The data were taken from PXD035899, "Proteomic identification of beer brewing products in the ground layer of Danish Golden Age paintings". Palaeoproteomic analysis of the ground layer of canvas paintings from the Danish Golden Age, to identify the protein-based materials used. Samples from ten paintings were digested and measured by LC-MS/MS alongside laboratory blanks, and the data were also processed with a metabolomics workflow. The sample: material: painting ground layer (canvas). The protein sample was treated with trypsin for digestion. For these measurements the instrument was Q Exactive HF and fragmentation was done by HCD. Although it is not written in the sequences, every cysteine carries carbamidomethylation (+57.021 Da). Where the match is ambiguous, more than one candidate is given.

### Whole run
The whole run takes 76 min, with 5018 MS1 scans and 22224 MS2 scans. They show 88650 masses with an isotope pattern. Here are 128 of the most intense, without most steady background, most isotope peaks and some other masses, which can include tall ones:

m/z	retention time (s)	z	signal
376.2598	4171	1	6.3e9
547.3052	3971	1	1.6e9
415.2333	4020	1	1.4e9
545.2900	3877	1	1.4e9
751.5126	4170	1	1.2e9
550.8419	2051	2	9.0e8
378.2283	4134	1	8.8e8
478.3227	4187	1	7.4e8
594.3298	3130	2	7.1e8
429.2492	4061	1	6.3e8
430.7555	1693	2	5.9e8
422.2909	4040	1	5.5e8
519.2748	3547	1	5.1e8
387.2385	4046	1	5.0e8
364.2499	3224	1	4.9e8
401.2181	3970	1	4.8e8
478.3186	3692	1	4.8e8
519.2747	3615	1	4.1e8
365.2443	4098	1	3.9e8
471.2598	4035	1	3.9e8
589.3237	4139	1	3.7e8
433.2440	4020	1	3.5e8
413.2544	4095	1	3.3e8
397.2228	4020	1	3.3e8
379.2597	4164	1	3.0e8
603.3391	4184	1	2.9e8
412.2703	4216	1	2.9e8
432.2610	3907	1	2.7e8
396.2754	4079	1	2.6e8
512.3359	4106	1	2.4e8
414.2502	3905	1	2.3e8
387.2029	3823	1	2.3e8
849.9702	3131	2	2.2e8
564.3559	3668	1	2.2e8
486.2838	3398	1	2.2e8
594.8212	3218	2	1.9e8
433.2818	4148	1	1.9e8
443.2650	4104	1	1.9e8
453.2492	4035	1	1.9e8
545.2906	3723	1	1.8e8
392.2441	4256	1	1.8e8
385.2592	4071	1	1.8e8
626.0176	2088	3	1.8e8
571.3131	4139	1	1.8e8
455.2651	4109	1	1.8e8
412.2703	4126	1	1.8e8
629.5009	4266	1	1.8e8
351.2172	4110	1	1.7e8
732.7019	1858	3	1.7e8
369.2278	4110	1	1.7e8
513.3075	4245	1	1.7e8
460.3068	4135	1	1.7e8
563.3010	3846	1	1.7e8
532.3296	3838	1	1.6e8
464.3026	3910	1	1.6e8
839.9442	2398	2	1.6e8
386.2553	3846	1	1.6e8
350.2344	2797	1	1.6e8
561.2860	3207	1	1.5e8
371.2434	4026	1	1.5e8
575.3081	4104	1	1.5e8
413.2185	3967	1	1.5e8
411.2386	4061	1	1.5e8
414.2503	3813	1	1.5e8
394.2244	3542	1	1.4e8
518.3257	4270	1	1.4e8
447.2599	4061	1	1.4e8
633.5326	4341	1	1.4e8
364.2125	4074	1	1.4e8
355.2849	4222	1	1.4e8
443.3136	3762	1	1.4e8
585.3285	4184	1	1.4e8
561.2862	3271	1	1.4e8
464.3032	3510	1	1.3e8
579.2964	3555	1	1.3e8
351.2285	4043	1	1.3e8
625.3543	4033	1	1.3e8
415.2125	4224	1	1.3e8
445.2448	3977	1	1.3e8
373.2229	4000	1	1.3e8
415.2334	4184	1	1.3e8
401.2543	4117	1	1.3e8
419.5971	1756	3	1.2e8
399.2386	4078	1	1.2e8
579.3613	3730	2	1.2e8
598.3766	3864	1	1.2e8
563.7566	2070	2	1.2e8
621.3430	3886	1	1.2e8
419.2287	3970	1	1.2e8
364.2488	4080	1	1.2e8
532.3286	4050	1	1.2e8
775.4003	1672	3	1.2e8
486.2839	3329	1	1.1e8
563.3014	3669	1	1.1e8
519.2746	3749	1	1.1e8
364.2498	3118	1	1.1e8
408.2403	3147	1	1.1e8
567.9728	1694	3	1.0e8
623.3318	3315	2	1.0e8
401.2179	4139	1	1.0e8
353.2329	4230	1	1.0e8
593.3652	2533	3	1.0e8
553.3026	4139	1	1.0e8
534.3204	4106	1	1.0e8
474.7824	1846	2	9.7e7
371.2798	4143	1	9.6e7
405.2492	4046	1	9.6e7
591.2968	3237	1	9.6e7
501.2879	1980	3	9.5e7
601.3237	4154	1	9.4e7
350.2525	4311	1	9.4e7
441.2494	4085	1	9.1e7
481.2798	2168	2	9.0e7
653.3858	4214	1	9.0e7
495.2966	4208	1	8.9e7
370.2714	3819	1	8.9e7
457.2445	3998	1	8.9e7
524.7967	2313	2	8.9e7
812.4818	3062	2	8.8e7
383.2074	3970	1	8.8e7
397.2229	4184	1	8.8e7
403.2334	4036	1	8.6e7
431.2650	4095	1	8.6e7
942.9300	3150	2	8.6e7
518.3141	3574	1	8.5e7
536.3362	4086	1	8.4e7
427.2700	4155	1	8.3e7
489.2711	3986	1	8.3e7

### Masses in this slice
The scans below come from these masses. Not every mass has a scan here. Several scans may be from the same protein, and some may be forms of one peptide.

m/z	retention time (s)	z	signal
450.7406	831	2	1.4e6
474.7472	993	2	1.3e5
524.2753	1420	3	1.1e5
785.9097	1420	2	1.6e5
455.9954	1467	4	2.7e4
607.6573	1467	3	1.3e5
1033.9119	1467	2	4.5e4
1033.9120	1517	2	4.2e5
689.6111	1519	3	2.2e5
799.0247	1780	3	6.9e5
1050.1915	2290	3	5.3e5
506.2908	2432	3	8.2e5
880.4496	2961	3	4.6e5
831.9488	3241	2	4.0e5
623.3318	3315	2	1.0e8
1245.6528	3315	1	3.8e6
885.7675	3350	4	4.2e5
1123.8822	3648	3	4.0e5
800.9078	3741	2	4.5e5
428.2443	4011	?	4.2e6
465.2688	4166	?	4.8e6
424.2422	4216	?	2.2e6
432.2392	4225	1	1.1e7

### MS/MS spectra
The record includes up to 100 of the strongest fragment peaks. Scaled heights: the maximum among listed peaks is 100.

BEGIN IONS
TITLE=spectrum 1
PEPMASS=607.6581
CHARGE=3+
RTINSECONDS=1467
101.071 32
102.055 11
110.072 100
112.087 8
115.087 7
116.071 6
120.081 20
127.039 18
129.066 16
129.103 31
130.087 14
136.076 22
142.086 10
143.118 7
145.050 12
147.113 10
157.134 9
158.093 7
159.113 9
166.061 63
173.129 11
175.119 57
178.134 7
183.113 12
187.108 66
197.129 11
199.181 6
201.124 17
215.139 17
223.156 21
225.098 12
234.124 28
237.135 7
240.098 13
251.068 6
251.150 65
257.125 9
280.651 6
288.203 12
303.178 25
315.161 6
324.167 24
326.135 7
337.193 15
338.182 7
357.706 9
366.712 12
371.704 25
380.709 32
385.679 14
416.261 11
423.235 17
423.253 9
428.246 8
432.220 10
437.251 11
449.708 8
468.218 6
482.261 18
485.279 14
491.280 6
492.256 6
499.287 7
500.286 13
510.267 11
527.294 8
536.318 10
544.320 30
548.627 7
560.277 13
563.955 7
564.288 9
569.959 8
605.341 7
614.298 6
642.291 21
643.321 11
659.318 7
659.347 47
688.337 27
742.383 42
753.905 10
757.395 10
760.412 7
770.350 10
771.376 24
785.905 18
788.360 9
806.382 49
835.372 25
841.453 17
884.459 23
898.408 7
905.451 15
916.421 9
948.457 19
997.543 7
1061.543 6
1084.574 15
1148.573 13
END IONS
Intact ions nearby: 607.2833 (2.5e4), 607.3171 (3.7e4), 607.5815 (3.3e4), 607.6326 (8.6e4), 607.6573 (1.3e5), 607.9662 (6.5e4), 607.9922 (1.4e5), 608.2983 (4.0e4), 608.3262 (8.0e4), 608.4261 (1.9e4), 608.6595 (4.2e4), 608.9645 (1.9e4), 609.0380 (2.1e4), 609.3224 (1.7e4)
Peptide: IHSVVHSIIM[+15.9949]QQEQR (confidence 0.99)
Protein: a variant or close relative of Gamma-gliadin (R9XWC4, Triticum aestivum)
Interpreted peaks: imm(H) at 110.072 | b2+ at 251.150 | y1+ at 175.119 | y12++ at 742.383 | imm(Q) at 101.071 | b7++ at 380.709 | y5+ at 688.337 | y2+ at 303.178 | b7-H2O++ at 371.704 | y6+ at 835.372 | internal-HSV at 324.167 | y6-CH4SO+ at 771.376 | y7-CH4SO+ at 884.459 | a2+ at 223.156 | y7+ at 948.457 | y13++ at 785.905 | internal-HSVV at 423.235 | y9-CH4SO+ at 1084.574 | b6++ at 337.193 | y4+ at 560.277 | y9+ at 1148.573 | y10++ at 643.321 | b4+ at 437.251 | imm(E) at 102.055 | y13-CH4SO++ at 753.905 | b5+ at 536.318 | y3+ at 432.220 | b8-H2O++ at 428.246 | imm(R-NH3) at 112.087 | y14+++ at 569.959 | y1-NH3+ at 158.093 | b3+ at 338.182 | y8-CH4SO+ at 997.543 | b7+ at 760.412 | y8+ at 1061.543

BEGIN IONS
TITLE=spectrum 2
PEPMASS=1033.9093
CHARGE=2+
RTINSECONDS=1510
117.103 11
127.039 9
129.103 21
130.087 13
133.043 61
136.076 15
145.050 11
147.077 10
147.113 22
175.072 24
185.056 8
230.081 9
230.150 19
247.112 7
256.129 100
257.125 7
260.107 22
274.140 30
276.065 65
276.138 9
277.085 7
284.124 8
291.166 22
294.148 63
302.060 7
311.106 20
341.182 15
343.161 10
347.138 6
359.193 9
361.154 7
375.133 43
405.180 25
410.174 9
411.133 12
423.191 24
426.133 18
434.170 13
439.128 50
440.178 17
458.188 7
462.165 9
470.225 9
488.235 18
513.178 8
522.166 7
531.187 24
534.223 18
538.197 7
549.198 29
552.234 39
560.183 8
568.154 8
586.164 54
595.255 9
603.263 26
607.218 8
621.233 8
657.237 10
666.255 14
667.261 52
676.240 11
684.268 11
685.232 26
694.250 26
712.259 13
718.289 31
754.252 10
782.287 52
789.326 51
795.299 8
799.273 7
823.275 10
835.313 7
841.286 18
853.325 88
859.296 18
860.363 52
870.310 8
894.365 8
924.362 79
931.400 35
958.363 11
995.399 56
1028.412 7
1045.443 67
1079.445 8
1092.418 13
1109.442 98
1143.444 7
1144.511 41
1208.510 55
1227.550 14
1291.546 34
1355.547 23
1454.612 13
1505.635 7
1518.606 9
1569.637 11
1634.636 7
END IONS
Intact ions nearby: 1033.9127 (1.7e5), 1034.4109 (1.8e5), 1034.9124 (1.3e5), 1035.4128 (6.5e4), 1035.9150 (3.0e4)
Peptide: SSVCDYM[+15.9949]VNAAADDEEM[+15.9949]K (confidence 0.99)
Protein: Alpha-1-purothionin (THI1.1, P01544, Triticum aestivum) (or a close relative)
Interpreted peaks: b3-H2O+ at 256.129 | y10+ at 1109.442 | y7+ at 853.325 | y8+ at 924.362 | y10-CH4SO+ at 1045.443 | internal-CD at 276.065 | y2+ at 294.148 | imm(C(cam)) at 133.043 | y9+ at 995.399 | y11+ at 1208.510 | internal-CDYM[+15.9949] at 586.164 | y6+ at 782.287 | y5+ at 667.261 | y8-CH4SO+ at 860.363 | y7-CH4SO+ at 789.326 | internal-CDY at 439.128 | internal-VCD at 375.133 | y11-CH4SO+ at 1144.511 | y4+ at 552.234 | y9-CH4SO+ at 931.400 | y12-CH4SO+ at 1291.546 | y6-CH4SO+ at 718.289 | b3+ at 274.140 | b5+ at 549.198 | b6-H2O+ at 694.250 | y5-CH4SO+ at 603.263 | y3-H2O+ at 405.180 | b5-H2O+ at 531.187 | y3+ at 423.191 | b2+ at 175.072 | y12+ at 1355.547 | internal-VC at 260.107 | y1+ at 147.113 | y1-H2O+ at 129.103 | internal-YM[+15.9949] at 311.106 | y2-CH4SO+ at 230.150 | internal-DYM[+15.9949] at 426.133 | b7-H2O+ at 841.286 | y4-H2O+ at 534.223 | b7+ at 859.296 | y4-CH4SO+ at 488.235 | imm(Y) at 136.076 | b6+ at 712.259 | y13-CH4SO+ at 1454.612 | y10-NH3+ at 1092.418 | b4+ at 434.170 | y1-NH3+ at 130.087 | a6+ at 684.268 | b8+ at 958.363 | y14-CH4SO+ at 1569.637 | a2+ at 147.077 | y13+ at 1518.606 | y2-H2O+ at 276.138 | internal-YM[+15.9949]V at 410.174 | internal-SVCD at 462.165 | y3-CH4SO+ at 359.193 | b7-CH4SO+ at 795.299 | b8-CH4SO+ at 894.365 | b10-CH4SO+ at 1079.445 | internal-M[+15.9949]VN at 361.154 | b10+ at 1143.444 | internal-M[+15.9949]V at 247.112 | internal-VCDY at 538.197 | y7-H2O+ at 835.313 | internal-NAA at 257.125 | internal-EM[+15.9949] at 277.085 | internal-SVC at 347.138

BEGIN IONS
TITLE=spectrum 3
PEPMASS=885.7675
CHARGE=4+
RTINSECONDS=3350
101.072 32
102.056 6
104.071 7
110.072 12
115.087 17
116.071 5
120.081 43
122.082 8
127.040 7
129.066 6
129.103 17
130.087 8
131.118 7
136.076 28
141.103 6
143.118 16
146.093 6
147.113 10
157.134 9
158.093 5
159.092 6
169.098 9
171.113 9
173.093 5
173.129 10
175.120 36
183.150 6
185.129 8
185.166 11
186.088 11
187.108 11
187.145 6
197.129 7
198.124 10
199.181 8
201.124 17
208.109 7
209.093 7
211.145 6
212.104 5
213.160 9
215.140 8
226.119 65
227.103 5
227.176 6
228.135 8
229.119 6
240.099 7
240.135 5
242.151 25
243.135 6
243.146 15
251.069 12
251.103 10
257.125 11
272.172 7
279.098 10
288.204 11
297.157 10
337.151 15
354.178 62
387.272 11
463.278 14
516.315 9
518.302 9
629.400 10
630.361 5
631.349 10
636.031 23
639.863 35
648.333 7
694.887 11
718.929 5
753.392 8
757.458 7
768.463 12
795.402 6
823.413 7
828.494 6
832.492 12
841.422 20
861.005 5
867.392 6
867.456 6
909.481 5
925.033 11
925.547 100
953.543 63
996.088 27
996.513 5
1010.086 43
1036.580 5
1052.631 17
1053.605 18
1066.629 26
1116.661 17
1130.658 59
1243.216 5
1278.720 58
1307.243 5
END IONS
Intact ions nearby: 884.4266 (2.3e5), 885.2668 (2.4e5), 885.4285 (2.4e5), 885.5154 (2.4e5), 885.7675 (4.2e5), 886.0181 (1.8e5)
Peptide: QGVQIRRPLFQLVQGQGIIQPQQPAQLEVIR at M+2 (confidence 0.99)
Protein: a variant or close relative of Gamma-gliadin (R9XWC4, Triticum aestivum)
Interpreted peaks: y8+ at 925.547 | internal-QP at 226.119 | b17++ at 953.543 | internal-QPQ at 354.178 | b20++ at 1130.658 | y11+ at 1278.720 | imm(F) at 120.081 | b18++ at 1010.086 | y1+ at 175.120 | y11++ at 639.863 | a1+ at 101.072 | b19++ at 1066.629 | internal-QI at 242.151 | b17+++ at 636.031 | y9+ at 1053.605 | internal-EV-CO at 201.124 | internal-GI-CO at 143.118 | y8++ at 463.278 | b14++ at 832.492 | b13++ at 768.463 | y3+ at 387.272 | internal-QQ at 257.125 | y2+ at 288.204 | internal-LV-CO at 185.166 | y12-H2O++ at 694.887 | b16++ at 925.033 | b2+ at 186.088 | internal-QP-CO at 198.124 | y11-NH3++ at 631.349 | y5+ at 629.400 | internal-QPA at 297.157 | internal-PA at 169.098 | internal-LV at 213.160 | y9-H2O++ at 518.302 | y4+ at 516.315 | internal-GI at 171.113 | internal-II-CO at 199.181 | internal-LE-CO at 215.140 | internal-VQ at 228.135 | y6+ at 757.458 | imm(E) at 102.056 | internal-II at 227.176 | internal-EV at 229.119 | internal-PA-CO at 141.103 | internal-LE at 243.135 | internal-PL at 211.145 | y7+ at 828.494 | internal-PL-CO at 183.150 | b12++ at 718.929 | b22++ at 1243.216 | y9-NH3+ at 1036.580 | b15++ at 861.005 | b23++ at 1307.243 | a2+ at 158.093

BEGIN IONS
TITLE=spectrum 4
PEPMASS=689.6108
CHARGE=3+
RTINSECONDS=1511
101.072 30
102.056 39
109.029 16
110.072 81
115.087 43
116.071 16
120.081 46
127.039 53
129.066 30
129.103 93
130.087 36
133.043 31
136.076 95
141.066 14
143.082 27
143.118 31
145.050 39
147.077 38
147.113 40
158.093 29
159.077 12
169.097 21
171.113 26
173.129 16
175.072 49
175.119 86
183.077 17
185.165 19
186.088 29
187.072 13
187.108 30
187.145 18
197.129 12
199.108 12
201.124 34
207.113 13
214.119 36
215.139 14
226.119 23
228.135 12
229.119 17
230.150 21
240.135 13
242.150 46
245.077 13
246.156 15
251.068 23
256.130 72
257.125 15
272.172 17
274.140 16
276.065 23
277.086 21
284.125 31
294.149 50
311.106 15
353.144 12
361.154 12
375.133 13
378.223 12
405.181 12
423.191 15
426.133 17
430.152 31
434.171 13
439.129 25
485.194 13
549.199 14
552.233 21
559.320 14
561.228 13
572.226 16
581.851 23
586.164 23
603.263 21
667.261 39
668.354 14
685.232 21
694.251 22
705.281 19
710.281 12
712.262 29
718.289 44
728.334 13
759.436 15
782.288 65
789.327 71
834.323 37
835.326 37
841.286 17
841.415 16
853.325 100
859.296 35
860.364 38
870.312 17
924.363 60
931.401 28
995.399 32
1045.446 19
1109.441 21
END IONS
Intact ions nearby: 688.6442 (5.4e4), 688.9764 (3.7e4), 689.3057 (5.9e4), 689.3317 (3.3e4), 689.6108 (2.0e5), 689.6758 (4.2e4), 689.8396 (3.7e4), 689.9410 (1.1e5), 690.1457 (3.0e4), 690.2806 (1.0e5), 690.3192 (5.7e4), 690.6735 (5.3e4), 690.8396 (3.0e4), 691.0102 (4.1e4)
The same neutral mass as scan 2, in a different charge state and at about the same time. The peaks in common include that scan's y3+, y4+, y5+, y6+, y7+, y8+, y9+ and y10+.
Peptide: SSVCDYM[+15.9949]VNAAADDEEM[+15.9949]K (confidence 0.99)
Protein: Alpha-1-purothionin (THI1.1, P01544, Triticum aestivum) (or a close relative)
Interpreted peaks: y7+ at 853.325 | imm(Y) at 136.076 | y1-H2O+ at 129.103 | b3-H2O+ at 256.130 | y7-CH4SO+ at 789.327 | y6+ at 782.288 | y8+ at 924.363 | y2+ at 294.149 | b2+ at 175.072 | y6-CH4SO+ at 718.289 | y1+ at 147.113 | imm(E) at 102.056 | y5+ at 667.261 | y8-CH4SO+ at 860.364 | a2+ at 147.077 | internal-AAA at 214.119 | y1-NH3+ at 130.087 | b7+ at 859.296 | y9+ at 995.399 | imm(C(cam)) at 133.043 | b6+ at 712.262 | y9-CH4SO+ at 931.401 | internal-CDY at 439.129 | internal-CDYM[+15.9949] at 586.164 | b6-H2O+ at 694.251 | y2-CH4SO+ at 230.150 | y4+ at 552.233 | y5-CH4SO+ at 603.263 | y10+ at 1109.441 | y10-CH4SO+ at 1045.446 | internal-DYM[+15.9949] at 426.133 | b7-H2O+ at 841.286 | b3+ at 274.140 | internal-NAA at 257.125 | y3+ at 423.191 | b5+ at 549.199 | b4+ at 434.171 | internal-VCD at 375.133 | internal-M[+15.9949]VN at 361.154 | y3-H2O+ at 405.181

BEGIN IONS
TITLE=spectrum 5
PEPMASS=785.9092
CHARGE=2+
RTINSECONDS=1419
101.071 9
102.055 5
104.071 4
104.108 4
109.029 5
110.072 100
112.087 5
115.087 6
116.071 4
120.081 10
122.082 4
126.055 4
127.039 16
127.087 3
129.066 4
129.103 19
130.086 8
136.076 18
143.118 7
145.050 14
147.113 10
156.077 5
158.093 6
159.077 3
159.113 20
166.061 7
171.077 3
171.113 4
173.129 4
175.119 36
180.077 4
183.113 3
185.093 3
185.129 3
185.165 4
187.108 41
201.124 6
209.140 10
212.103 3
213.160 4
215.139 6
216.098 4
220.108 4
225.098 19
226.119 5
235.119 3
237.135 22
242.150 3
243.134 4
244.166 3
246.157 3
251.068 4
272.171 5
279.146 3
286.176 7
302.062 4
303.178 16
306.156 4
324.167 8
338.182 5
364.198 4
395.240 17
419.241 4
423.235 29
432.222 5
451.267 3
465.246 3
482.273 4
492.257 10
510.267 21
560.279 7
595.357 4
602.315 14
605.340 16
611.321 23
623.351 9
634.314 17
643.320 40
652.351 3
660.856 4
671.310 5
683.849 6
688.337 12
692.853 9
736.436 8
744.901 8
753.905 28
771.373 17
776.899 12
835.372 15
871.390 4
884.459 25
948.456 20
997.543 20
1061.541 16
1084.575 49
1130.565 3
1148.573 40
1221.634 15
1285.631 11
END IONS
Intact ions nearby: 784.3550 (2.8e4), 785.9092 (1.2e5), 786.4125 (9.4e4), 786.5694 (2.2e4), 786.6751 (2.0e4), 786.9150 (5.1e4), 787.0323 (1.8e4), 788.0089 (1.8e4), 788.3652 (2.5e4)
Against scan 1, the neutral mass is about 250.15 Da lighter. The peaks in common include that scan's y3+, y4+, y5+, y6+, y7+, y8+, y9+ and y10++. Shifted by that mass: that scan's b4+ to 187.108 (b2+ here), b5+ to 286.176 (b3+ here), b7+ to 510.267 (b5+ here).
Peptide: SVVHSIIM[+15.9949]QQEQR (confidence 0.99)
Protein: a variant or close relative of Gamma-gliadin (R9XWC4, Triticum aestivum)
Interpreted peaks: imm(H) at 110.072 | y9-CH4SO+ at 1084.575 | b2+ at 187.108 | y9+ at 1148.573 | y10++ at 643.320 | y1+ at 175.119 | b4+ at 423.235 | precursor-CH4SO++ at 753.905 | y7-CH4SO+ at 884.459 | y10-CH4SO++ at 611.321 | internal-VH at 237.135 | b5+ at 510.267 | a2+ at 159.113 | y8-CH4SO+ at 997.543 | y7+ at 948.456 | internal-HS at 225.098 | y10-H2O++ at 634.314 | y6-CH4SO+ at 771.373 | a4+ at 395.240 | y8+ at 1061.541 | y2+ at 303.178 | b6-H2O+ at 605.340 | y10-CH4SO+ at 1221.634 | y6+ at 835.372 | y5+ at 688.337 | precursor-H2O++ at 776.899 | y10+ at 1285.631 | b5-H2O+ at 492.257 | internal-VH-CO at 209.140 | b6+ at 623.351 | imm(Q) at 101.071 | y11++ at 692.853 | internal-VHS at 324.167 | b7+ at 736.436 | y4+ at 560.279 | b3+ at 286.176 | internal-SI at 201.124 | y1-NH3+ at 158.093 | y11-H2O++ at 683.849 | internal-HSI at 338.182 | imm(E) at 102.055 | y5-NH3+ at 671.310 | y3+ at 432.222 | imm(R-NH3) at 112.087 | a5+ at 482.273 | y11-CH4SO++ at 660.856 | internal-SI-CO at 173.129 | a6+ at 595.357 | internal-VHS-H2O at 306.156 | internal-HSII at 451.267 | y9-H2O+ at 1130.565 | internal-SI-H2O at 183.113

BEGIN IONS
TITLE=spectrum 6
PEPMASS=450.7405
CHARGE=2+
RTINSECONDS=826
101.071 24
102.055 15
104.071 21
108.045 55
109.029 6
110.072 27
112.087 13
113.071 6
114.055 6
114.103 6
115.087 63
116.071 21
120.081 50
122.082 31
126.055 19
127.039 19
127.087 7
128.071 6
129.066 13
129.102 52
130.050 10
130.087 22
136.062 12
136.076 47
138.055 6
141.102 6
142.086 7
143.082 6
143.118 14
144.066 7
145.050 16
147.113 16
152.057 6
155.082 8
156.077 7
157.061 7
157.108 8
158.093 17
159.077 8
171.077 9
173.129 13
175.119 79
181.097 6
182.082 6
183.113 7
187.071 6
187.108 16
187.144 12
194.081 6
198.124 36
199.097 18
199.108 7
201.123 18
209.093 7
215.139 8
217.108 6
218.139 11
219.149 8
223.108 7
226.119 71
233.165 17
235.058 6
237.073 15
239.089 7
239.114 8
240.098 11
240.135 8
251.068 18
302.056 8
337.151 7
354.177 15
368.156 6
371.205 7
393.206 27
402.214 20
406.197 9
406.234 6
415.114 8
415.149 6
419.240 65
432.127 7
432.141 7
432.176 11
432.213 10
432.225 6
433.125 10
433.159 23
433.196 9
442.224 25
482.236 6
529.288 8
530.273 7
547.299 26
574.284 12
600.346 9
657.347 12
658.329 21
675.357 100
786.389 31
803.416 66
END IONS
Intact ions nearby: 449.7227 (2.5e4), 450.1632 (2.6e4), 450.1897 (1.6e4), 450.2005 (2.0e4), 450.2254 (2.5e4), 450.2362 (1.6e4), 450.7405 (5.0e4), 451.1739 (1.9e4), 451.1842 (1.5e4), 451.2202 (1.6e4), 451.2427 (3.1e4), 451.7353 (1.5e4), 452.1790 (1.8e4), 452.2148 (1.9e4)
Peptide: PQQQPFR (confidence 0.98)
Protein: a variant or close relative of Gamma-gliadin (R9XWC4, Triticum aestivum)
Interpreted peaks: y5+ at 675.357 | y1+ at 175.119 | b2+ at 226.119 | y6+ at 803.416 | y3+ at 419.240 | imm(F) at 120.081 | a2+ at 198.124 | y6-NH3+ at 786.389 | y4+ at 547.299 | precursor-NH3++ at 442.224 | imm(Q) at 101.071 | y5-NH3+ at 658.329 | y6++ at 402.214 | y1-NH3+ at 158.093 | b3+ at 354.177 | imm(R-NH3) at 112.087 | y1-H2O+ at 157.108 | y4-H2O+ at 529.288 | b2-NH3+ at 209.093 | b3-NH3+ at 337.151 | y4-NH3+ at 530.273 | b4+ at 482.236

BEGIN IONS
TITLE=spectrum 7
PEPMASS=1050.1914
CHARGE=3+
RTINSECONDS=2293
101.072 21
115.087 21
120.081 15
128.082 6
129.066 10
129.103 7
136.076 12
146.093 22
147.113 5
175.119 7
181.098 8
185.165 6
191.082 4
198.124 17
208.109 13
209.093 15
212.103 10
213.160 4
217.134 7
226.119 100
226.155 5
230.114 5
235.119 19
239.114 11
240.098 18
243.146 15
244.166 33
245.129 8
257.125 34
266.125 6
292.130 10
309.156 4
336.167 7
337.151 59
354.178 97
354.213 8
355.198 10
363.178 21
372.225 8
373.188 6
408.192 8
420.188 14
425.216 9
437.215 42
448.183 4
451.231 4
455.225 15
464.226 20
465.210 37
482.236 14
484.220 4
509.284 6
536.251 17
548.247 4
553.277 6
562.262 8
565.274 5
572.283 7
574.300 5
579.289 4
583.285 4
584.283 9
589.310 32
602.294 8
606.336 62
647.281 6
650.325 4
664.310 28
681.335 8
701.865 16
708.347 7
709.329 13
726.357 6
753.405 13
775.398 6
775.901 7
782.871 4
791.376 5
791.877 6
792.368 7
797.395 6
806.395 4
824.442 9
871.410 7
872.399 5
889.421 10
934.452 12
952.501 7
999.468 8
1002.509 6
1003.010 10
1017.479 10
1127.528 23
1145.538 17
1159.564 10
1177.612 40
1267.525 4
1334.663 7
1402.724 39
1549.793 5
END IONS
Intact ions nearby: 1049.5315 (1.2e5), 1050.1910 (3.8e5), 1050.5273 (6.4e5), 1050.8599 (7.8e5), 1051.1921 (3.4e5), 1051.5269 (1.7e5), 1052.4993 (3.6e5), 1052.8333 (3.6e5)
Peptide: QPQQPFYQQPQQTFPQPQQAFPHQPK (confidence 0.99)
Protein: a variant or close relative of Gamma-gliadin (R9XWC4, Triticum aestivum)
Interpreted peaks: b2+ at 226.119 | b3+ at 354.178 | y5+ at 606.336 | b3-NH3+ at 337.151 | y10+ at 1177.612 | y12+ at 1402.724 | b4-NH3+ at 465.210 | internal-QQ at 257.125 | y2+ at 244.166 | y10++ at 589.310 | internal-PFYQQ at 664.310 | b9-H2O+ at 1127.528 | internal-PHQ at 363.178 | a1+ at 101.072 | b4-H2O+ at 464.226 | internal-PH at 235.119 | b9+ at 1145.538 | internal-QPFY at 536.251 | a2+ at 198.124 | y12++ at 701.865 | imm(F) at 120.081 | b2-NH3+ at 209.093 | internal-PQQT at 455.225 | internal-YQQ at 420.188 | b4+ at 482.236 | b6-NH3+ at 709.329 | y6+ at 753.405 | b2-H2O+ at 208.109 | imm(Y) at 136.076 | internal-QT-H2O at 212.103 | b8+ at 1017.479 | b7+ at 889.421 | y3-NH3+ at 355.198 | y17++ isotope at 1003.010 | internal-YQ at 292.130 | internal-PQQA at 425.216 | y7+ at 824.442 | y3-H2O+ at 354.213 | internal-PQQTF at 602.294 | internal-PF at 245.129 | internal-PFY at 408.192 | y3+ at 372.225 | b5-NH3+ at 562.262 | b8-H2O+ at 999.468 | b3-H2O+ at 336.167 | b7-H2O+ at 871.410 | internal-PF-CO at 217.134 | internal-PQQAF at 572.283 | y1-H2O+ at 129.103 | y13++ isotope at 775.901 | y8+ at 952.501 | b6-H2O+ at 708.347 | b6+ at 726.357 | y13++ at 775.398 | internal-HQ at 266.125 | y4+ at 509.284 | y17++ at 1002.509 | internal-QPF at 373.188 | internal-QT at 230.114 | y1+ at 147.113 | b7-NH3+ at 872.399 | y13+ at 1549.793 | y2-H2O+ at 226.155 | b5+ at 579.289 | internal-PQPQQA at 650.325 | internal-PQQP at 451.231

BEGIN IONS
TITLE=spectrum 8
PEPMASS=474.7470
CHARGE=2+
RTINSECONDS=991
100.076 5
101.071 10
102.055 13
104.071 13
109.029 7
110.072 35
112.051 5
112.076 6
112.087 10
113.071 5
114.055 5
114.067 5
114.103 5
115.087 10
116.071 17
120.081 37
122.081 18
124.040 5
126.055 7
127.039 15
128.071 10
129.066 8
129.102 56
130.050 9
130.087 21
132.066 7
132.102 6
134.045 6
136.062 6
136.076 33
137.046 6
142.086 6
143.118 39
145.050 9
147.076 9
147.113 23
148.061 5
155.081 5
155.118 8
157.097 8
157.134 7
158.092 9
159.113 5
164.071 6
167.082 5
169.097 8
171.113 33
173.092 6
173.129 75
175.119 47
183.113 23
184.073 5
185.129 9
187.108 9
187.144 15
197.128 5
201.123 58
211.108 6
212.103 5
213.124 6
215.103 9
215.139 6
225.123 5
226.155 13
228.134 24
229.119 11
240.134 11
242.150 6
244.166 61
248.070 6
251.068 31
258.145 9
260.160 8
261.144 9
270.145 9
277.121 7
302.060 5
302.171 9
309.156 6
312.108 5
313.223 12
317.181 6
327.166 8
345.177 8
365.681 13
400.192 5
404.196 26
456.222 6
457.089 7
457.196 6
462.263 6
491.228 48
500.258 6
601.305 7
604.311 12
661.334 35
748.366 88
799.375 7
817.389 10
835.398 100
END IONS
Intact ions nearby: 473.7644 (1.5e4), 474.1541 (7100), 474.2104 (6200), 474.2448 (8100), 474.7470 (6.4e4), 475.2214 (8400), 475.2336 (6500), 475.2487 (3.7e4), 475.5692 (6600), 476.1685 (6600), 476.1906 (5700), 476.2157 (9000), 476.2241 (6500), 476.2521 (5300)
Peptide: ISSGLSCPK (confidence 0.99)
Protein: Alpha-1-purothionin (THI1.1, P01544, Triticum aestivum)
Interpreted peaks: y8+ at 835.398 | y7+ at 748.366 | a2+ at 173.129 | y2+ at 244.166 | b2+ at 201.123 | y1-H2O+ at 129.102 | y4+ at 491.228 | internal-GL-CO at 143.118 | y6+ at 661.334 | internal-GL at 171.113 | y3+ at 404.196 | y1+ at 147.113 | b2-H2O+ at 183.113 | y1-NH3+ at 130.087 | y2-H2O+ at 226.155 | y7-H2O++ at 365.681 | y5+ at 604.311 | internal-SGL-H2O at 240.134 | y8-H2O+ at 817.389 | b3-H2O+ at 270.145 | internal-SGL at 258.145 | b4+ at 345.177 | a3+ at 260.160 | b4-H2O+ at 327.166 | a4+ at 317.181 | internal-SC at 248.070

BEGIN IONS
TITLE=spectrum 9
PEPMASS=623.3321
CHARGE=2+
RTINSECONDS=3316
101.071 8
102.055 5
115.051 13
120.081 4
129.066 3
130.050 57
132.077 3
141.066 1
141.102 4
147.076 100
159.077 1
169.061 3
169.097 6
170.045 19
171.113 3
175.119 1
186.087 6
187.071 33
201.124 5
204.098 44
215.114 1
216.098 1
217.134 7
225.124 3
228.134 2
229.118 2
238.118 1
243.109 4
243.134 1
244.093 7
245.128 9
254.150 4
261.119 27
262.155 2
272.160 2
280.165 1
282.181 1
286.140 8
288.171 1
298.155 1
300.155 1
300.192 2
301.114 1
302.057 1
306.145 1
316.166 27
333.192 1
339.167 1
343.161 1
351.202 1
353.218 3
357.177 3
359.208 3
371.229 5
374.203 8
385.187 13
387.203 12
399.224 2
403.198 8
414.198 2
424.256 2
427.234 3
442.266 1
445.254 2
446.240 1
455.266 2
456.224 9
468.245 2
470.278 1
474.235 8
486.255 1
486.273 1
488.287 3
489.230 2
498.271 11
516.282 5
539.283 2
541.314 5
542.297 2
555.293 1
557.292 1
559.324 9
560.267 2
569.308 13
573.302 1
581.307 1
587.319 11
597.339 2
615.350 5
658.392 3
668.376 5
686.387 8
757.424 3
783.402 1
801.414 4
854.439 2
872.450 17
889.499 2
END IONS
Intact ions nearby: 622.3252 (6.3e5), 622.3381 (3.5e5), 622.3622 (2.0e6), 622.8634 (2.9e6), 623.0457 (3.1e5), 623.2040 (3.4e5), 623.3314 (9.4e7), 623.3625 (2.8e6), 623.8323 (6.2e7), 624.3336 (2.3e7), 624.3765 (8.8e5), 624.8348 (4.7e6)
Peptide: APFASIVADIGGQ (confidence 0.99)
Protein: a variant or close relative of Gamma-gliadin (R9XWC4, Triticum aestivum)
Interpreted peaks: y1+ at 147.076 | y1-NH3+ at 130.050 | y2+ at 204.098 | y2-NH3+ at 187.071 | b3+ at 316.166 | y3+ at 261.119 | b9+ at 872.450 | b6-H2O+ at 569.308 | internal-GG at 115.051 | b4+ at 387.203 | b6+ at 587.319 | internal-PF at 245.128 | b5-H2O+ at 456.224 | a6+ at 559.324 | b5+ at 474.235 | b7+ at 686.387 | imm(Q) at 101.071 | internal-PFAS at 403.198 | y4+ at 374.203 | internal-VAD at 286.140 | internal-PF-CO at 217.134 | y3-NH3+ at 244.093 | b2+ at 169.097 | y2-H2O+ at 186.087 | internal-ASIV at 371.229 | b7-H2O+ at 668.376 | internal-PFASI at 516.282 | internal-PFASIV at 615.350 | internal-SI at 201.124 | a2+ at 141.102 | y3-H2O+ at 243.109 | imm(F) at 120.081 | internal-ASI-H2O at 254.150 | b8+ at 757.424 | a4+ at 359.208 | internal-VA at 171.113 | y1-H2O+ at 129.066 | y4-NH3+ at 357.177 | a7+ at 658.392 | b9-H2O+ at 854.439 | internal-IGG at 228.134 | internal-SIV at 300.192 | internal-IVAD at 399.224 | internal-DI at 229.118 | y6+ at 560.267 | y5+ at 489.230 | internal-ASI at 272.160 | a5+ at 446.240 | internal-AS at 159.077 | b3-H2O+ at 298.155 | internal-DIGG at 343.161 | a3+ at 288.171 | internal-FAS at 306.145 | internal-SIV-H2O at 282.181 | internal-AS-H2O at 141.066 | internal-ADI at 300.155

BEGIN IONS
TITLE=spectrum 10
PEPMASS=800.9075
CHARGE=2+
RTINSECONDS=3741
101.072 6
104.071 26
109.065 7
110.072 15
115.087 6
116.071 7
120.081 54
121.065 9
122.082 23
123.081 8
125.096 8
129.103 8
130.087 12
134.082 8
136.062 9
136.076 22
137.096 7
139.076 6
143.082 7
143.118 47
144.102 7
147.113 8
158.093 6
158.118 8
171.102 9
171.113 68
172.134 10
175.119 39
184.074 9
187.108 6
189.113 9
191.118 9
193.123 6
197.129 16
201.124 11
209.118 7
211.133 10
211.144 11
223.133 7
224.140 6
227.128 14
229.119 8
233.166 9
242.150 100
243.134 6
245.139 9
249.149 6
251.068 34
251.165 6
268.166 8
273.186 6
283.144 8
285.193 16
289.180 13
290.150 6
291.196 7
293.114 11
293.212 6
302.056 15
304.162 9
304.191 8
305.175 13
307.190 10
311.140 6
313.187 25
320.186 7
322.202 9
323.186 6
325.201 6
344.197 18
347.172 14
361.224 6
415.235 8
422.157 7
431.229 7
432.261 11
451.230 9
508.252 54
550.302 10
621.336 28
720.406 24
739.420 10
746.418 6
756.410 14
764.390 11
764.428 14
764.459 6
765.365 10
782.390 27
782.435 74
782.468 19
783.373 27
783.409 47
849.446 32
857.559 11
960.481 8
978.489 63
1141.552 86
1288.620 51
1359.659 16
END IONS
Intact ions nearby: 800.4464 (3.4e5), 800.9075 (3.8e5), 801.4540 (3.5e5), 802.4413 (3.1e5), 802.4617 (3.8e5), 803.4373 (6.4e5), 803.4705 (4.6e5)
Peptide: GLAAFYEEVLGFER (confidence 0.99)
Protein: VOC domain-containing protein (CFC21_060114, A0A9R1GRU5, Triticum aestivum)
Interpreted peaks: b3+ at 242.150 | y9+ at 1141.552 | b2+ at 171.113 | y8+ at 978.489 | imm(F) at 120.081 | y4+ at 508.252 | y10+ at 1288.620 | a2+ at 143.118 | y1+ at 175.119 | y7+ at 849.446 | y5+ at 621.336 | b4+ at 313.187 | y6+ at 720.406 | imm(Y) at 136.076 | y11+ at 1359.659 | a4+ at 285.193 | internal-YE at 293.114 | internal-EV-CO at 201.124 | y2+ at 304.162 | y3+ at 451.230 | internal-FY-CO at 283.144 | y8-H2O+ at 960.481 | internal-EV at 229.119 | internal-AA at 143.082 | internal-YEE at 422.157 | internal-FY at 311.140 | y1-NH3+ at 158.093 | b3-H2O+ at 224.140 | internal-AA-CO at 115.087 | internal-AAF at 290.150

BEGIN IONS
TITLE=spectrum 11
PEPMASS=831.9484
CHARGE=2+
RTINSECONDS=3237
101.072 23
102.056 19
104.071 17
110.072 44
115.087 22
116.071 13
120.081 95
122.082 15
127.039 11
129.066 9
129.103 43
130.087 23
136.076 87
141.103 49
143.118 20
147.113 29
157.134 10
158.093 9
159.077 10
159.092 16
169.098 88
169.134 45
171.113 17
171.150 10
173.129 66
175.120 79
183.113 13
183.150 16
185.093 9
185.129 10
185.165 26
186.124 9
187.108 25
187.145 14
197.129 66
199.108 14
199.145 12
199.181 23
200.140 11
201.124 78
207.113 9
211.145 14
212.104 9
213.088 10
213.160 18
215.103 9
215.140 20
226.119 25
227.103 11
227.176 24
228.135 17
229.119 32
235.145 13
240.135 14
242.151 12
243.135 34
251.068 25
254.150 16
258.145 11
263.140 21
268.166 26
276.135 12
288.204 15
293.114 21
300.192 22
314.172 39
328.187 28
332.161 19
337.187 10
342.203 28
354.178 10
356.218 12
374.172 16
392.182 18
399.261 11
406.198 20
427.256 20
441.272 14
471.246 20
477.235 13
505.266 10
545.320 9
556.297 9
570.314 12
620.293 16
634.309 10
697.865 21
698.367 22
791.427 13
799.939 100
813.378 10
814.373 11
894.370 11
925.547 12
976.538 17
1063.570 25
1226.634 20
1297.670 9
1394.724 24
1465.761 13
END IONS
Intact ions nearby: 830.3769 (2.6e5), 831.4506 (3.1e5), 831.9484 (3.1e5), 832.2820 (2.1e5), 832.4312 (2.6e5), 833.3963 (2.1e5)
Peptide: VPAPAYSGFQVAWLR at M+1 (confidence 0.99)
Protein: VOC domain-containing protein (CFC21_060114, A0A9R1GRU5, Triticum aestivum)
Interpreted peaks: imm(F) at 120.081 | imm(Y) at 136.076 | y1+ at 175.120 | b2+ at 197.129 | a2+ at 169.134 | b3+ at 268.166 | y9+ at 1063.570 | y12+ at 1394.724 | imm(Q) at 101.072 | y12++ isotope at 698.367 | y12++ at 697.865 | y10+ at 1226.634 | internal-PAY at 332.161 | y8+ at 976.538 | imm(W) at 159.092 | y2+ at 288.204 | internal-APA at 240.135 | y13+ at 1465.761 | internal-PAPA at 337.187 | y4+ at 545.320 | y11+ at 1297.670 | y1-NH3+ at 158.093

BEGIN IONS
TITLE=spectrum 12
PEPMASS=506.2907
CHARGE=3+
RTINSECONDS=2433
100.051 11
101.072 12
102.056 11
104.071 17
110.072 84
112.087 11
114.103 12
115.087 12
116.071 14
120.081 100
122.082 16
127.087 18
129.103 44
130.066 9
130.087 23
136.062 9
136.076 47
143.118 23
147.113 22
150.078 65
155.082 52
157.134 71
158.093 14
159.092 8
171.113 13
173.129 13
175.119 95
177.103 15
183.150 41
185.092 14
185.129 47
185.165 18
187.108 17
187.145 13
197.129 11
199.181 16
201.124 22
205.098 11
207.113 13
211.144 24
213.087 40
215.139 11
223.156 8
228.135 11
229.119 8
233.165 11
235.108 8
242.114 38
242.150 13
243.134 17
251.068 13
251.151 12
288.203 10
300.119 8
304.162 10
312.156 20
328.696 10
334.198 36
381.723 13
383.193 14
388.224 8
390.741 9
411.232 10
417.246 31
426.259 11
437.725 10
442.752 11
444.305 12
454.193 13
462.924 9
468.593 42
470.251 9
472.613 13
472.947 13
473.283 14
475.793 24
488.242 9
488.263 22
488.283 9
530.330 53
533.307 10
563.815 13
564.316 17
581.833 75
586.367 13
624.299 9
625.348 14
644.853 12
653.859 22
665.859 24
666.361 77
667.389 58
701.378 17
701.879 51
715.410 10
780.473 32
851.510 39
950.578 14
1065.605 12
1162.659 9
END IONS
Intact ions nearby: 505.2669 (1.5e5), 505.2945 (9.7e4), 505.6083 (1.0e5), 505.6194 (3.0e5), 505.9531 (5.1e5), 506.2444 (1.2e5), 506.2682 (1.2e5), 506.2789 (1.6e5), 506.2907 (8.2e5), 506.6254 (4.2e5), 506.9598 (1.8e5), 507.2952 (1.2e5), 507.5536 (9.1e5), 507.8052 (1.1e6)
Peptide: LPGSPDVALHIIER (confidence 0.99)
Protein: VOC domain-containing protein (CFC21_060114, A0A9R1GRU5, Triticum aestivum)
Interpreted peaks: y1+ at 175.119 | imm(H) at 110.072 | y10++ at 581.833 | y5+ at 667.389 | y4+ at 530.330 | y13+++ at 468.593 | a2+ at 183.150 | y7+ at 851.510 | internal-PGS at 242.114 | y5++ at 334.198 | y6+ at 780.473 | y3+ at 417.246 | b2+ at 211.144 | y8++ at 475.793 | y12++ at 653.859 | internal-PDV at 312.156 | y1-NH3+ at 158.093 | y11++ at 625.348 | internal-PDVA at 383.193 | y8+ at 950.578 | internal-PGSPD at 454.193 | y12-H2O++ at 644.853 | y9+ at 1065.605 | imm(E) at 102.056 | imm(R-NH3) at 112.087 | y7++ at 426.259 | y2+ at 304.162 | y9++ at 533.307 | y10+ at 1162.659 | y6++ at 390.741 | internal-SPD at 300.119

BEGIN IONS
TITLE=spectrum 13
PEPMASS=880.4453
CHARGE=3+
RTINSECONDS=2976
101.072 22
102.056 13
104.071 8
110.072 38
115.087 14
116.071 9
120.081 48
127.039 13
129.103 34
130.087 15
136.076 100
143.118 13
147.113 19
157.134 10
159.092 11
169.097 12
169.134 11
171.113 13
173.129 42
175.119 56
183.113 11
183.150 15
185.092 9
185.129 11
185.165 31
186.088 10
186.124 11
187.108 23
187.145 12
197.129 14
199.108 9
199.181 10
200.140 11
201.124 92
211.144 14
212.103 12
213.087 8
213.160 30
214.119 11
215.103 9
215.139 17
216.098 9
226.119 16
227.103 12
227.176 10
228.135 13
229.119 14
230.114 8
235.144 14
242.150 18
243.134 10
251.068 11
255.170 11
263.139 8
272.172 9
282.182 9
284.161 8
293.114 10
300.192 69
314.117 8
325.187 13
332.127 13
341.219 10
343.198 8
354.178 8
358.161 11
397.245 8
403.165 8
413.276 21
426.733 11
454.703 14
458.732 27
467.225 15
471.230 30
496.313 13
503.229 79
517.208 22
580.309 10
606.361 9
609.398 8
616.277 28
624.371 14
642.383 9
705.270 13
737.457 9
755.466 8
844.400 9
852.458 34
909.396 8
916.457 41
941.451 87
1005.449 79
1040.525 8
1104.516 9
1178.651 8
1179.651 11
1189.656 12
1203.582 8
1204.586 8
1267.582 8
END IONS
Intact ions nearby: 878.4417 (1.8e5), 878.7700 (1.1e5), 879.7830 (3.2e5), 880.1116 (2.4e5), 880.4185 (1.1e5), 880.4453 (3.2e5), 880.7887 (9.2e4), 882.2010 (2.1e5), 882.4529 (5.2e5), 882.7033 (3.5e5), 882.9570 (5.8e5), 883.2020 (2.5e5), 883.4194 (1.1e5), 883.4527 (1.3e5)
Peptide: SLVLQTLPSMSN[+0.9840]VYVPPECSIM[+15.9949]R at M+1 (confidence 0.60) / SLVLQTLPSMSNVYVPPECSIM[+15.9949]R at M+2 (confidence 0.25)
Protein: a variant or close relative of Gamma-gliadin (R9XWC4, Triticum aestivum)
Interpreted peaks, assuming the first: imm(Y) at 136.076 | b2+ at 201.124 | y8-CH4SO+ at 941.451 | y8+ at 1005.449 | y8++ at 503.229 | b3+ at 300.192 | y1+ at 175.119 | a2+ at 173.129 | y8-CH4SO++ at 471.230 | imm(Q) at 101.072 | b4+ at 413.276 | y7++ at 454.703 | b6-H2O+ at 624.371 | internal-LQT-H2O at 325.187 | imm(E) at 102.056 | b2-H2O+ at 183.113 | internal-VLQ at 341.219 | b6+ at 642.383 | y9+ at 1104.516 | b7-H2O+ at 737.457 | y7-CH4SO+ at 844.400 | b3-H2O+ at 282.182 | b7+ at 755.466 | internal-PSMS at 403.165 | internal-LQT at 343.198 | y9-CH4SO+ at 1040.525 | y10-CH4SO+ isotope at 1204.586 | y10-CH4SO+ at 1203.582 | y10+ at 1267.582

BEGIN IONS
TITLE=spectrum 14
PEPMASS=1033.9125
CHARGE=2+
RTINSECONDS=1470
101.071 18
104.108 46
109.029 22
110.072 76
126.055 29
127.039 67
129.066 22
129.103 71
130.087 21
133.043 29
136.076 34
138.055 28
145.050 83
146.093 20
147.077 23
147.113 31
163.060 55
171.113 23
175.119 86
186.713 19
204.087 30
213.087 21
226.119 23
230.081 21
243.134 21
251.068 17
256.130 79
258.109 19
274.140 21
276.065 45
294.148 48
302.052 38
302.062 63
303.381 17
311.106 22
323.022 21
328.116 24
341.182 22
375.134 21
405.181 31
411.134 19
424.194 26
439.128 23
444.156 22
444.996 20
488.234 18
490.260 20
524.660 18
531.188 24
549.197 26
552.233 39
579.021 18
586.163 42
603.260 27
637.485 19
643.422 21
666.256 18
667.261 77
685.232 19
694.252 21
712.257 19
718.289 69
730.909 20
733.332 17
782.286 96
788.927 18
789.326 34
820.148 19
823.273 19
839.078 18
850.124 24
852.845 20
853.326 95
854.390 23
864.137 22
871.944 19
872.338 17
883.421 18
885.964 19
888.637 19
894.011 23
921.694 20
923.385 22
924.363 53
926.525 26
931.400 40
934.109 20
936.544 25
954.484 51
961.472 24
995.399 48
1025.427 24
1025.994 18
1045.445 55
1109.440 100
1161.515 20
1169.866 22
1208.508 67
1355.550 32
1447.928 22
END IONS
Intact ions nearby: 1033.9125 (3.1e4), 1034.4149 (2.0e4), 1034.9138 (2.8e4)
The same neutral mass as scan 4, at another charge. Recurring here: scan 4's y2+, y4+, y5+, y6+, y7+, y8+, y9+ and y10+.
Peptide: SSVCDYM[+15.9949]VNAAADDEEM[+15.9949]K (confidence 0.99)
Protein: Alpha-1-purothionin (THI1.1, P01544, Triticum aestivum) (or a close relative)
Interpreted peaks: y10+ at 1109.440 | y6+ at 782.286 | y7+ at 853.326 | b3-H2O+ at 256.130 | y5+ at 667.261 | y1-H2O+ at 129.103 | y6-CH4SO+ at 718.289 | y11+ at 1208.508 | y10-CH4SO+ at 1045.445 | y8+ at 924.363 | y9+ at 995.399 | y2+ at 294.148 | internal-CDYM[+15.9949] at 586.163 | y9-CH4SO+ at 931.400 | y4+ at 552.233 | imm(Y) at 136.076 | y7-CH4SO+ at 789.326 | y12+ at 1355.550 | y3-H2O+ at 405.181 | y1+ at 147.113 | imm(C(cam)) at 133.043 | y5-CH4SO+ at 603.260 | b5+ at 549.197 | b5-H2O+ at 531.188 | internal-CDY at 439.128 | a2+ at 147.077 | y1-NH3+ at 130.087 | b6-H2O+ at 694.252 | b3+ at 274.140 | internal-VCD at 375.134 | b6+ at 712.257 | internal-AAD at 258.109 | y4-CH4SO+ at 488.234

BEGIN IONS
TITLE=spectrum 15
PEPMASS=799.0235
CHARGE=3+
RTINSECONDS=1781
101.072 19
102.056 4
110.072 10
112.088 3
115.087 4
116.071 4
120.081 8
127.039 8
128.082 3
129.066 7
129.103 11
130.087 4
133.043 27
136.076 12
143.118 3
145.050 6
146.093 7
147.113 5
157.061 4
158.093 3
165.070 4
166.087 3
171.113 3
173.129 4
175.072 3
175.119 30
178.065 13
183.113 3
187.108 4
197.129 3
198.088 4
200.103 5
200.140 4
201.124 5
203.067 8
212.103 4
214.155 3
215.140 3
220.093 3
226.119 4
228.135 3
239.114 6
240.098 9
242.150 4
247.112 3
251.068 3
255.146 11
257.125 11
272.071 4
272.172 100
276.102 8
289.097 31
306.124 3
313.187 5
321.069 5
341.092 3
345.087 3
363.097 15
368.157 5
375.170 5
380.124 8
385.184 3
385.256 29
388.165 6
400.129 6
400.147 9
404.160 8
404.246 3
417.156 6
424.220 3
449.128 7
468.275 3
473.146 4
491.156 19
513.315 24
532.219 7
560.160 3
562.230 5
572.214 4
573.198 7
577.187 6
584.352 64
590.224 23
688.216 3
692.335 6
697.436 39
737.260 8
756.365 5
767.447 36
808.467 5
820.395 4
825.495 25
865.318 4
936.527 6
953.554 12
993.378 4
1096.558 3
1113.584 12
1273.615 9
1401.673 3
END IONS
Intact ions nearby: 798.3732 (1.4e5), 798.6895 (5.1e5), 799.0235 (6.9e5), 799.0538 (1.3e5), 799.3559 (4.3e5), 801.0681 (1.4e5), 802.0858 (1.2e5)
Peptide: SDCQVM[+15.9949]QQQCCQQLAQIPR at M+1 (confidence 0.99)
Protein: a variant or close relative of Gamma-gliadin (R9XWC4, Triticum aestivum)
Interpreted peaks: y2+ at 272.172 | y5+ at 584.352 | y6+ at 697.436 | internal-CQ at 289.097 | y1+ at 175.119 | y3+ at 385.256 | imm(C(cam)) at 133.043 | y7+ at 825.495 | y4+ at 513.315 | b5+ at 590.224 | imm(Q) at 101.072 | b4+ at 491.156 | b3+ at 363.097 | y8+ at 953.554 | y9+ at 1113.584 | internal-QQ at 257.125 | y2-NH3+ at 255.146 | y10+ at 1273.615 | b2+ at 203.067 | b6+ at 737.260 | internal-M[+15.9949]QQ at 404.160 | internal-M[+15.9949]Q at 276.102 | b5-NH3+ at 573.198 | internal-QCC at 449.128 | internal-M[+15.9949]QQQ at 532.219 | internal-CQV at 388.165 | internal-QQCC at 577.187 | internal-QQC at 417.156 | y8-NH3+ at 936.527 | a5+ at 562.230 | internal-QLA at 313.187 | y7-NH3+ at 808.467 | internal-AQ at 200.103 | internal-CC at 321.069 | internal-QVM[+15.9949] at 375.170 | b5-H2O+ at 572.214 | b7+ at 865.318 | internal-QL at 242.150 | b8+ at 993.378 | b4-H2O+ at 473.146 | internal-QV-CO at 200.140 | internal-QV at 228.135 | internal-QQQ at 385.184 | a2+ at 175.072 | y11+ at 1401.673 | y1-NH3+ at 158.093 | internal-QL-CO at 214.155 | internal-VM[+15.9949] at 247.112 | b3-H2O+ at 345.087 | imm(R-NH3) at 112.088 | y9-NH3+ at 1096.558

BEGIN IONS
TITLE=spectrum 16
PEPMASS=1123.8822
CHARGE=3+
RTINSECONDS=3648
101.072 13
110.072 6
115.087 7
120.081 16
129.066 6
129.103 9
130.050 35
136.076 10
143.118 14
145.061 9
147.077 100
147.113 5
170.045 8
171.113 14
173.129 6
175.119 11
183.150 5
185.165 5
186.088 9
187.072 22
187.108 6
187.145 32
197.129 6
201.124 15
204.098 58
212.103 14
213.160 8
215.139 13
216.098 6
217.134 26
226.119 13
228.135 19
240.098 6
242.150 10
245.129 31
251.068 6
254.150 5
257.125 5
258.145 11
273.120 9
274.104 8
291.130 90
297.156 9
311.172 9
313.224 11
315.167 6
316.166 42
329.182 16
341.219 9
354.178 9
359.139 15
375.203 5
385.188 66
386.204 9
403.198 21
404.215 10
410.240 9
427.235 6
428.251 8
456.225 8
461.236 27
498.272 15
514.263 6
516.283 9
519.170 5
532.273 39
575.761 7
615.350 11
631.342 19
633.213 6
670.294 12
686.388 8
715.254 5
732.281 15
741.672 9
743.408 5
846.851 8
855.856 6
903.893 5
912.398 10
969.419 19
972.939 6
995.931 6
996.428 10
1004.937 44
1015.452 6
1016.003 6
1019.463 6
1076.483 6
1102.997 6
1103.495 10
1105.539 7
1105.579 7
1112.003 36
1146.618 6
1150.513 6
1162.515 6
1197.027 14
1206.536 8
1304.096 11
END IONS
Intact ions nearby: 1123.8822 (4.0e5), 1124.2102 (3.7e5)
Peptide: TLPNM[+15.9949]CNVYVRPDCSTINAPFASIVAGISGQ at M+1 (confidence 0.80)
Protein: a variant or close relative of Gamma-gliadin (R9XWC4, Triticum aestivum), if the peptide is right
Interpreted peaks: y1+ at 147.077 | y3+ at 291.130 | y2+ at 204.098 | internal-APF at 316.166 | y6+ at 532.273 | b19++ at 1112.003 | y1-NH3+ at 130.050 | a2+ at 187.145 | internal-PF at 245.129 | y5+ at 461.236 | internal-PF-CO at 217.134 | y2-NH3+ at 187.072 | internal-PFAS at 403.198 | y7+ at 631.342 | internal-IN at 228.135 | internal-TIN at 329.182 | imm(F) at 120.081 | internal-SI at 201.124 | internal-PNM[+15.9949]CNV at 732.281 | internal-PNM[+15.9949] at 359.139 | internal-VA-CO at 143.118 | internal-PN at 212.103 | internal-VA at 171.113 | imm(Q) at 101.072 | b2+ at 215.139 | internal-PFASIV at 615.350 | internal-GIS at 258.145 | b23-H2O++ at 1304.096 | internal-AGI at 242.150 | b19-NH3++ at 1103.495 | imm(Y) at 136.076 | b15++ at 912.398 | y4+ at 404.215 | internal-TIN-H2O at 311.172 | y4-H2O+ at 386.204 | y3-H2O+ at 273.120 | internal-SG at 145.061 | y2-H2O+ at 186.088 | internal-PFASI at 516.283 | internal-IVAG at 341.219 | internal-IV at 213.160 | y3-NH3+ at 274.104 | internal-GISG at 315.167 | internal-SI-CO at 173.129 | internal-PNM[+15.9949]CN at 633.213 | y12+ at 1146.618 | b17++ at 1019.463 | y6-H2O+ at 514.263 | b18++ at 1076.483 | y1-H2O+ at 129.066 | b19-H2O++ at 1102.997 | b2-H2O+ at 197.129 | b15-NH3++ at 903.893 | internal-IV-CO at 185.165 | internal-PNM[+15.9949]C at 519.170

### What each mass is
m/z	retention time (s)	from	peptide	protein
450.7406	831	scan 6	PQQQPFR	a variant or close relative of Gamma-gliadin (R9XWC4)
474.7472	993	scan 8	ISSGLSCPK	THI1.1
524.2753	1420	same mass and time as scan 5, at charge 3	SVVHSIIM[+15.9949]QQEQR	a variant or close relative of Gamma-gliadin (R9XWC4)
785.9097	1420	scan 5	SVVHSIIM[+15.9949]QQEQR	a variant or close relative of Gamma-gliadin (R9XWC4)
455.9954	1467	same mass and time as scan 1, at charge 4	IHSVVHSIIM[+15.9949]QQEQR	a variant or close relative of Gamma-gliadin (R9XWC4)
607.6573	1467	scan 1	IHSVVHSIIM[+15.9949]QQEQR	a variant or close relative of Gamma-gliadin (R9XWC4)
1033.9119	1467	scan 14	SSVCDYM[+15.9949]VNAAADDEEM[+15.9949]K	THI1.1 (or a close relative)
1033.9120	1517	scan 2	SSVCDYM[+15.9949]VNAAADDEEM[+15.9949]K	THI1.1 (or a close relative)
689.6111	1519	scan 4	SSVCDYM[+15.9949]VNAAADDEEM[+15.9949]K	THI1.1 (or a close relative)
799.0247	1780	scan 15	SDCQVM[+15.9949]QQQCCQQLAQIPR at M+1	a variant or close relative of Gamma-gliadin (R9XWC4)
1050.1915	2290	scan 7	QPQQPFYQQPQQTFPQPQQAFPHQPK	a variant or close relative of Gamma-gliadin (R9XWC4)
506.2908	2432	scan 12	LPGSPDVALHIIER	VOC domain-containing protein (A0A9R1GRU5)
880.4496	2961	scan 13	SLVLQTLPSMSN[+0.9840]VYVPPECSIM[+15.9949]R at M+1 (uncertain)	a variant or close relative of Gamma-gliadin (R9XWC4)
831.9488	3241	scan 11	VPAPAYSGFQVAWLR at M+1	VOC domain-containing protein (A0A9R1GRU5)
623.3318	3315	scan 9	APFASIVADIGGQ	a variant or close relative of Gamma-gliadin (R9XWC4)
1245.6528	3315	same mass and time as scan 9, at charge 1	APFASIVADIGGQ	a variant or close relative of Gamma-gliadin (R9XWC4)
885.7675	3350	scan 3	QGVQIRRPLFQLVQGQGIIQPQQPAQLEVIR at M+2	a variant or close relative of Gamma-gliadin (R9XWC4)
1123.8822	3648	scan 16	TLPNM[+15.9949]CNVYVRPDCSTINAPFASIVAGISGQ at M+1 (uncertain)	a variant or close relative of Gamma-gliadin (R9XWC4), if the peptide is right
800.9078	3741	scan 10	GLAAFYEEVLGFER	VOC domain-containing protein (A0A9R1GRU5)
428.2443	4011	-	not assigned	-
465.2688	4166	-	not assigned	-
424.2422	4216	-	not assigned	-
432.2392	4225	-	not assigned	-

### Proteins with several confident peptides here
- Scans 1, 3, 5, 6, 7, 9, 13 and 15: 8 peptides of Gamma-gliadin (R9XWC4, Triticum aestivum) or of its close relatives. Scan 16 may belong here too.
- Scans 2, 4, 8 and 14: 2 peptides of Alpha-1-purothionin (THI1.1, P01544, Triticum aestivum). These scans cover residues 49-57 and 83-100 of its 126 residues. 1 of the peptides could also come from a close relative.
- Scans 10, 11 and 12: 3 peptides of VOC domain-containing protein (CFC21_060114, A0A9R1GRU5, Triticum aestivum). These scans cover residues 18-60 of its 142 residues.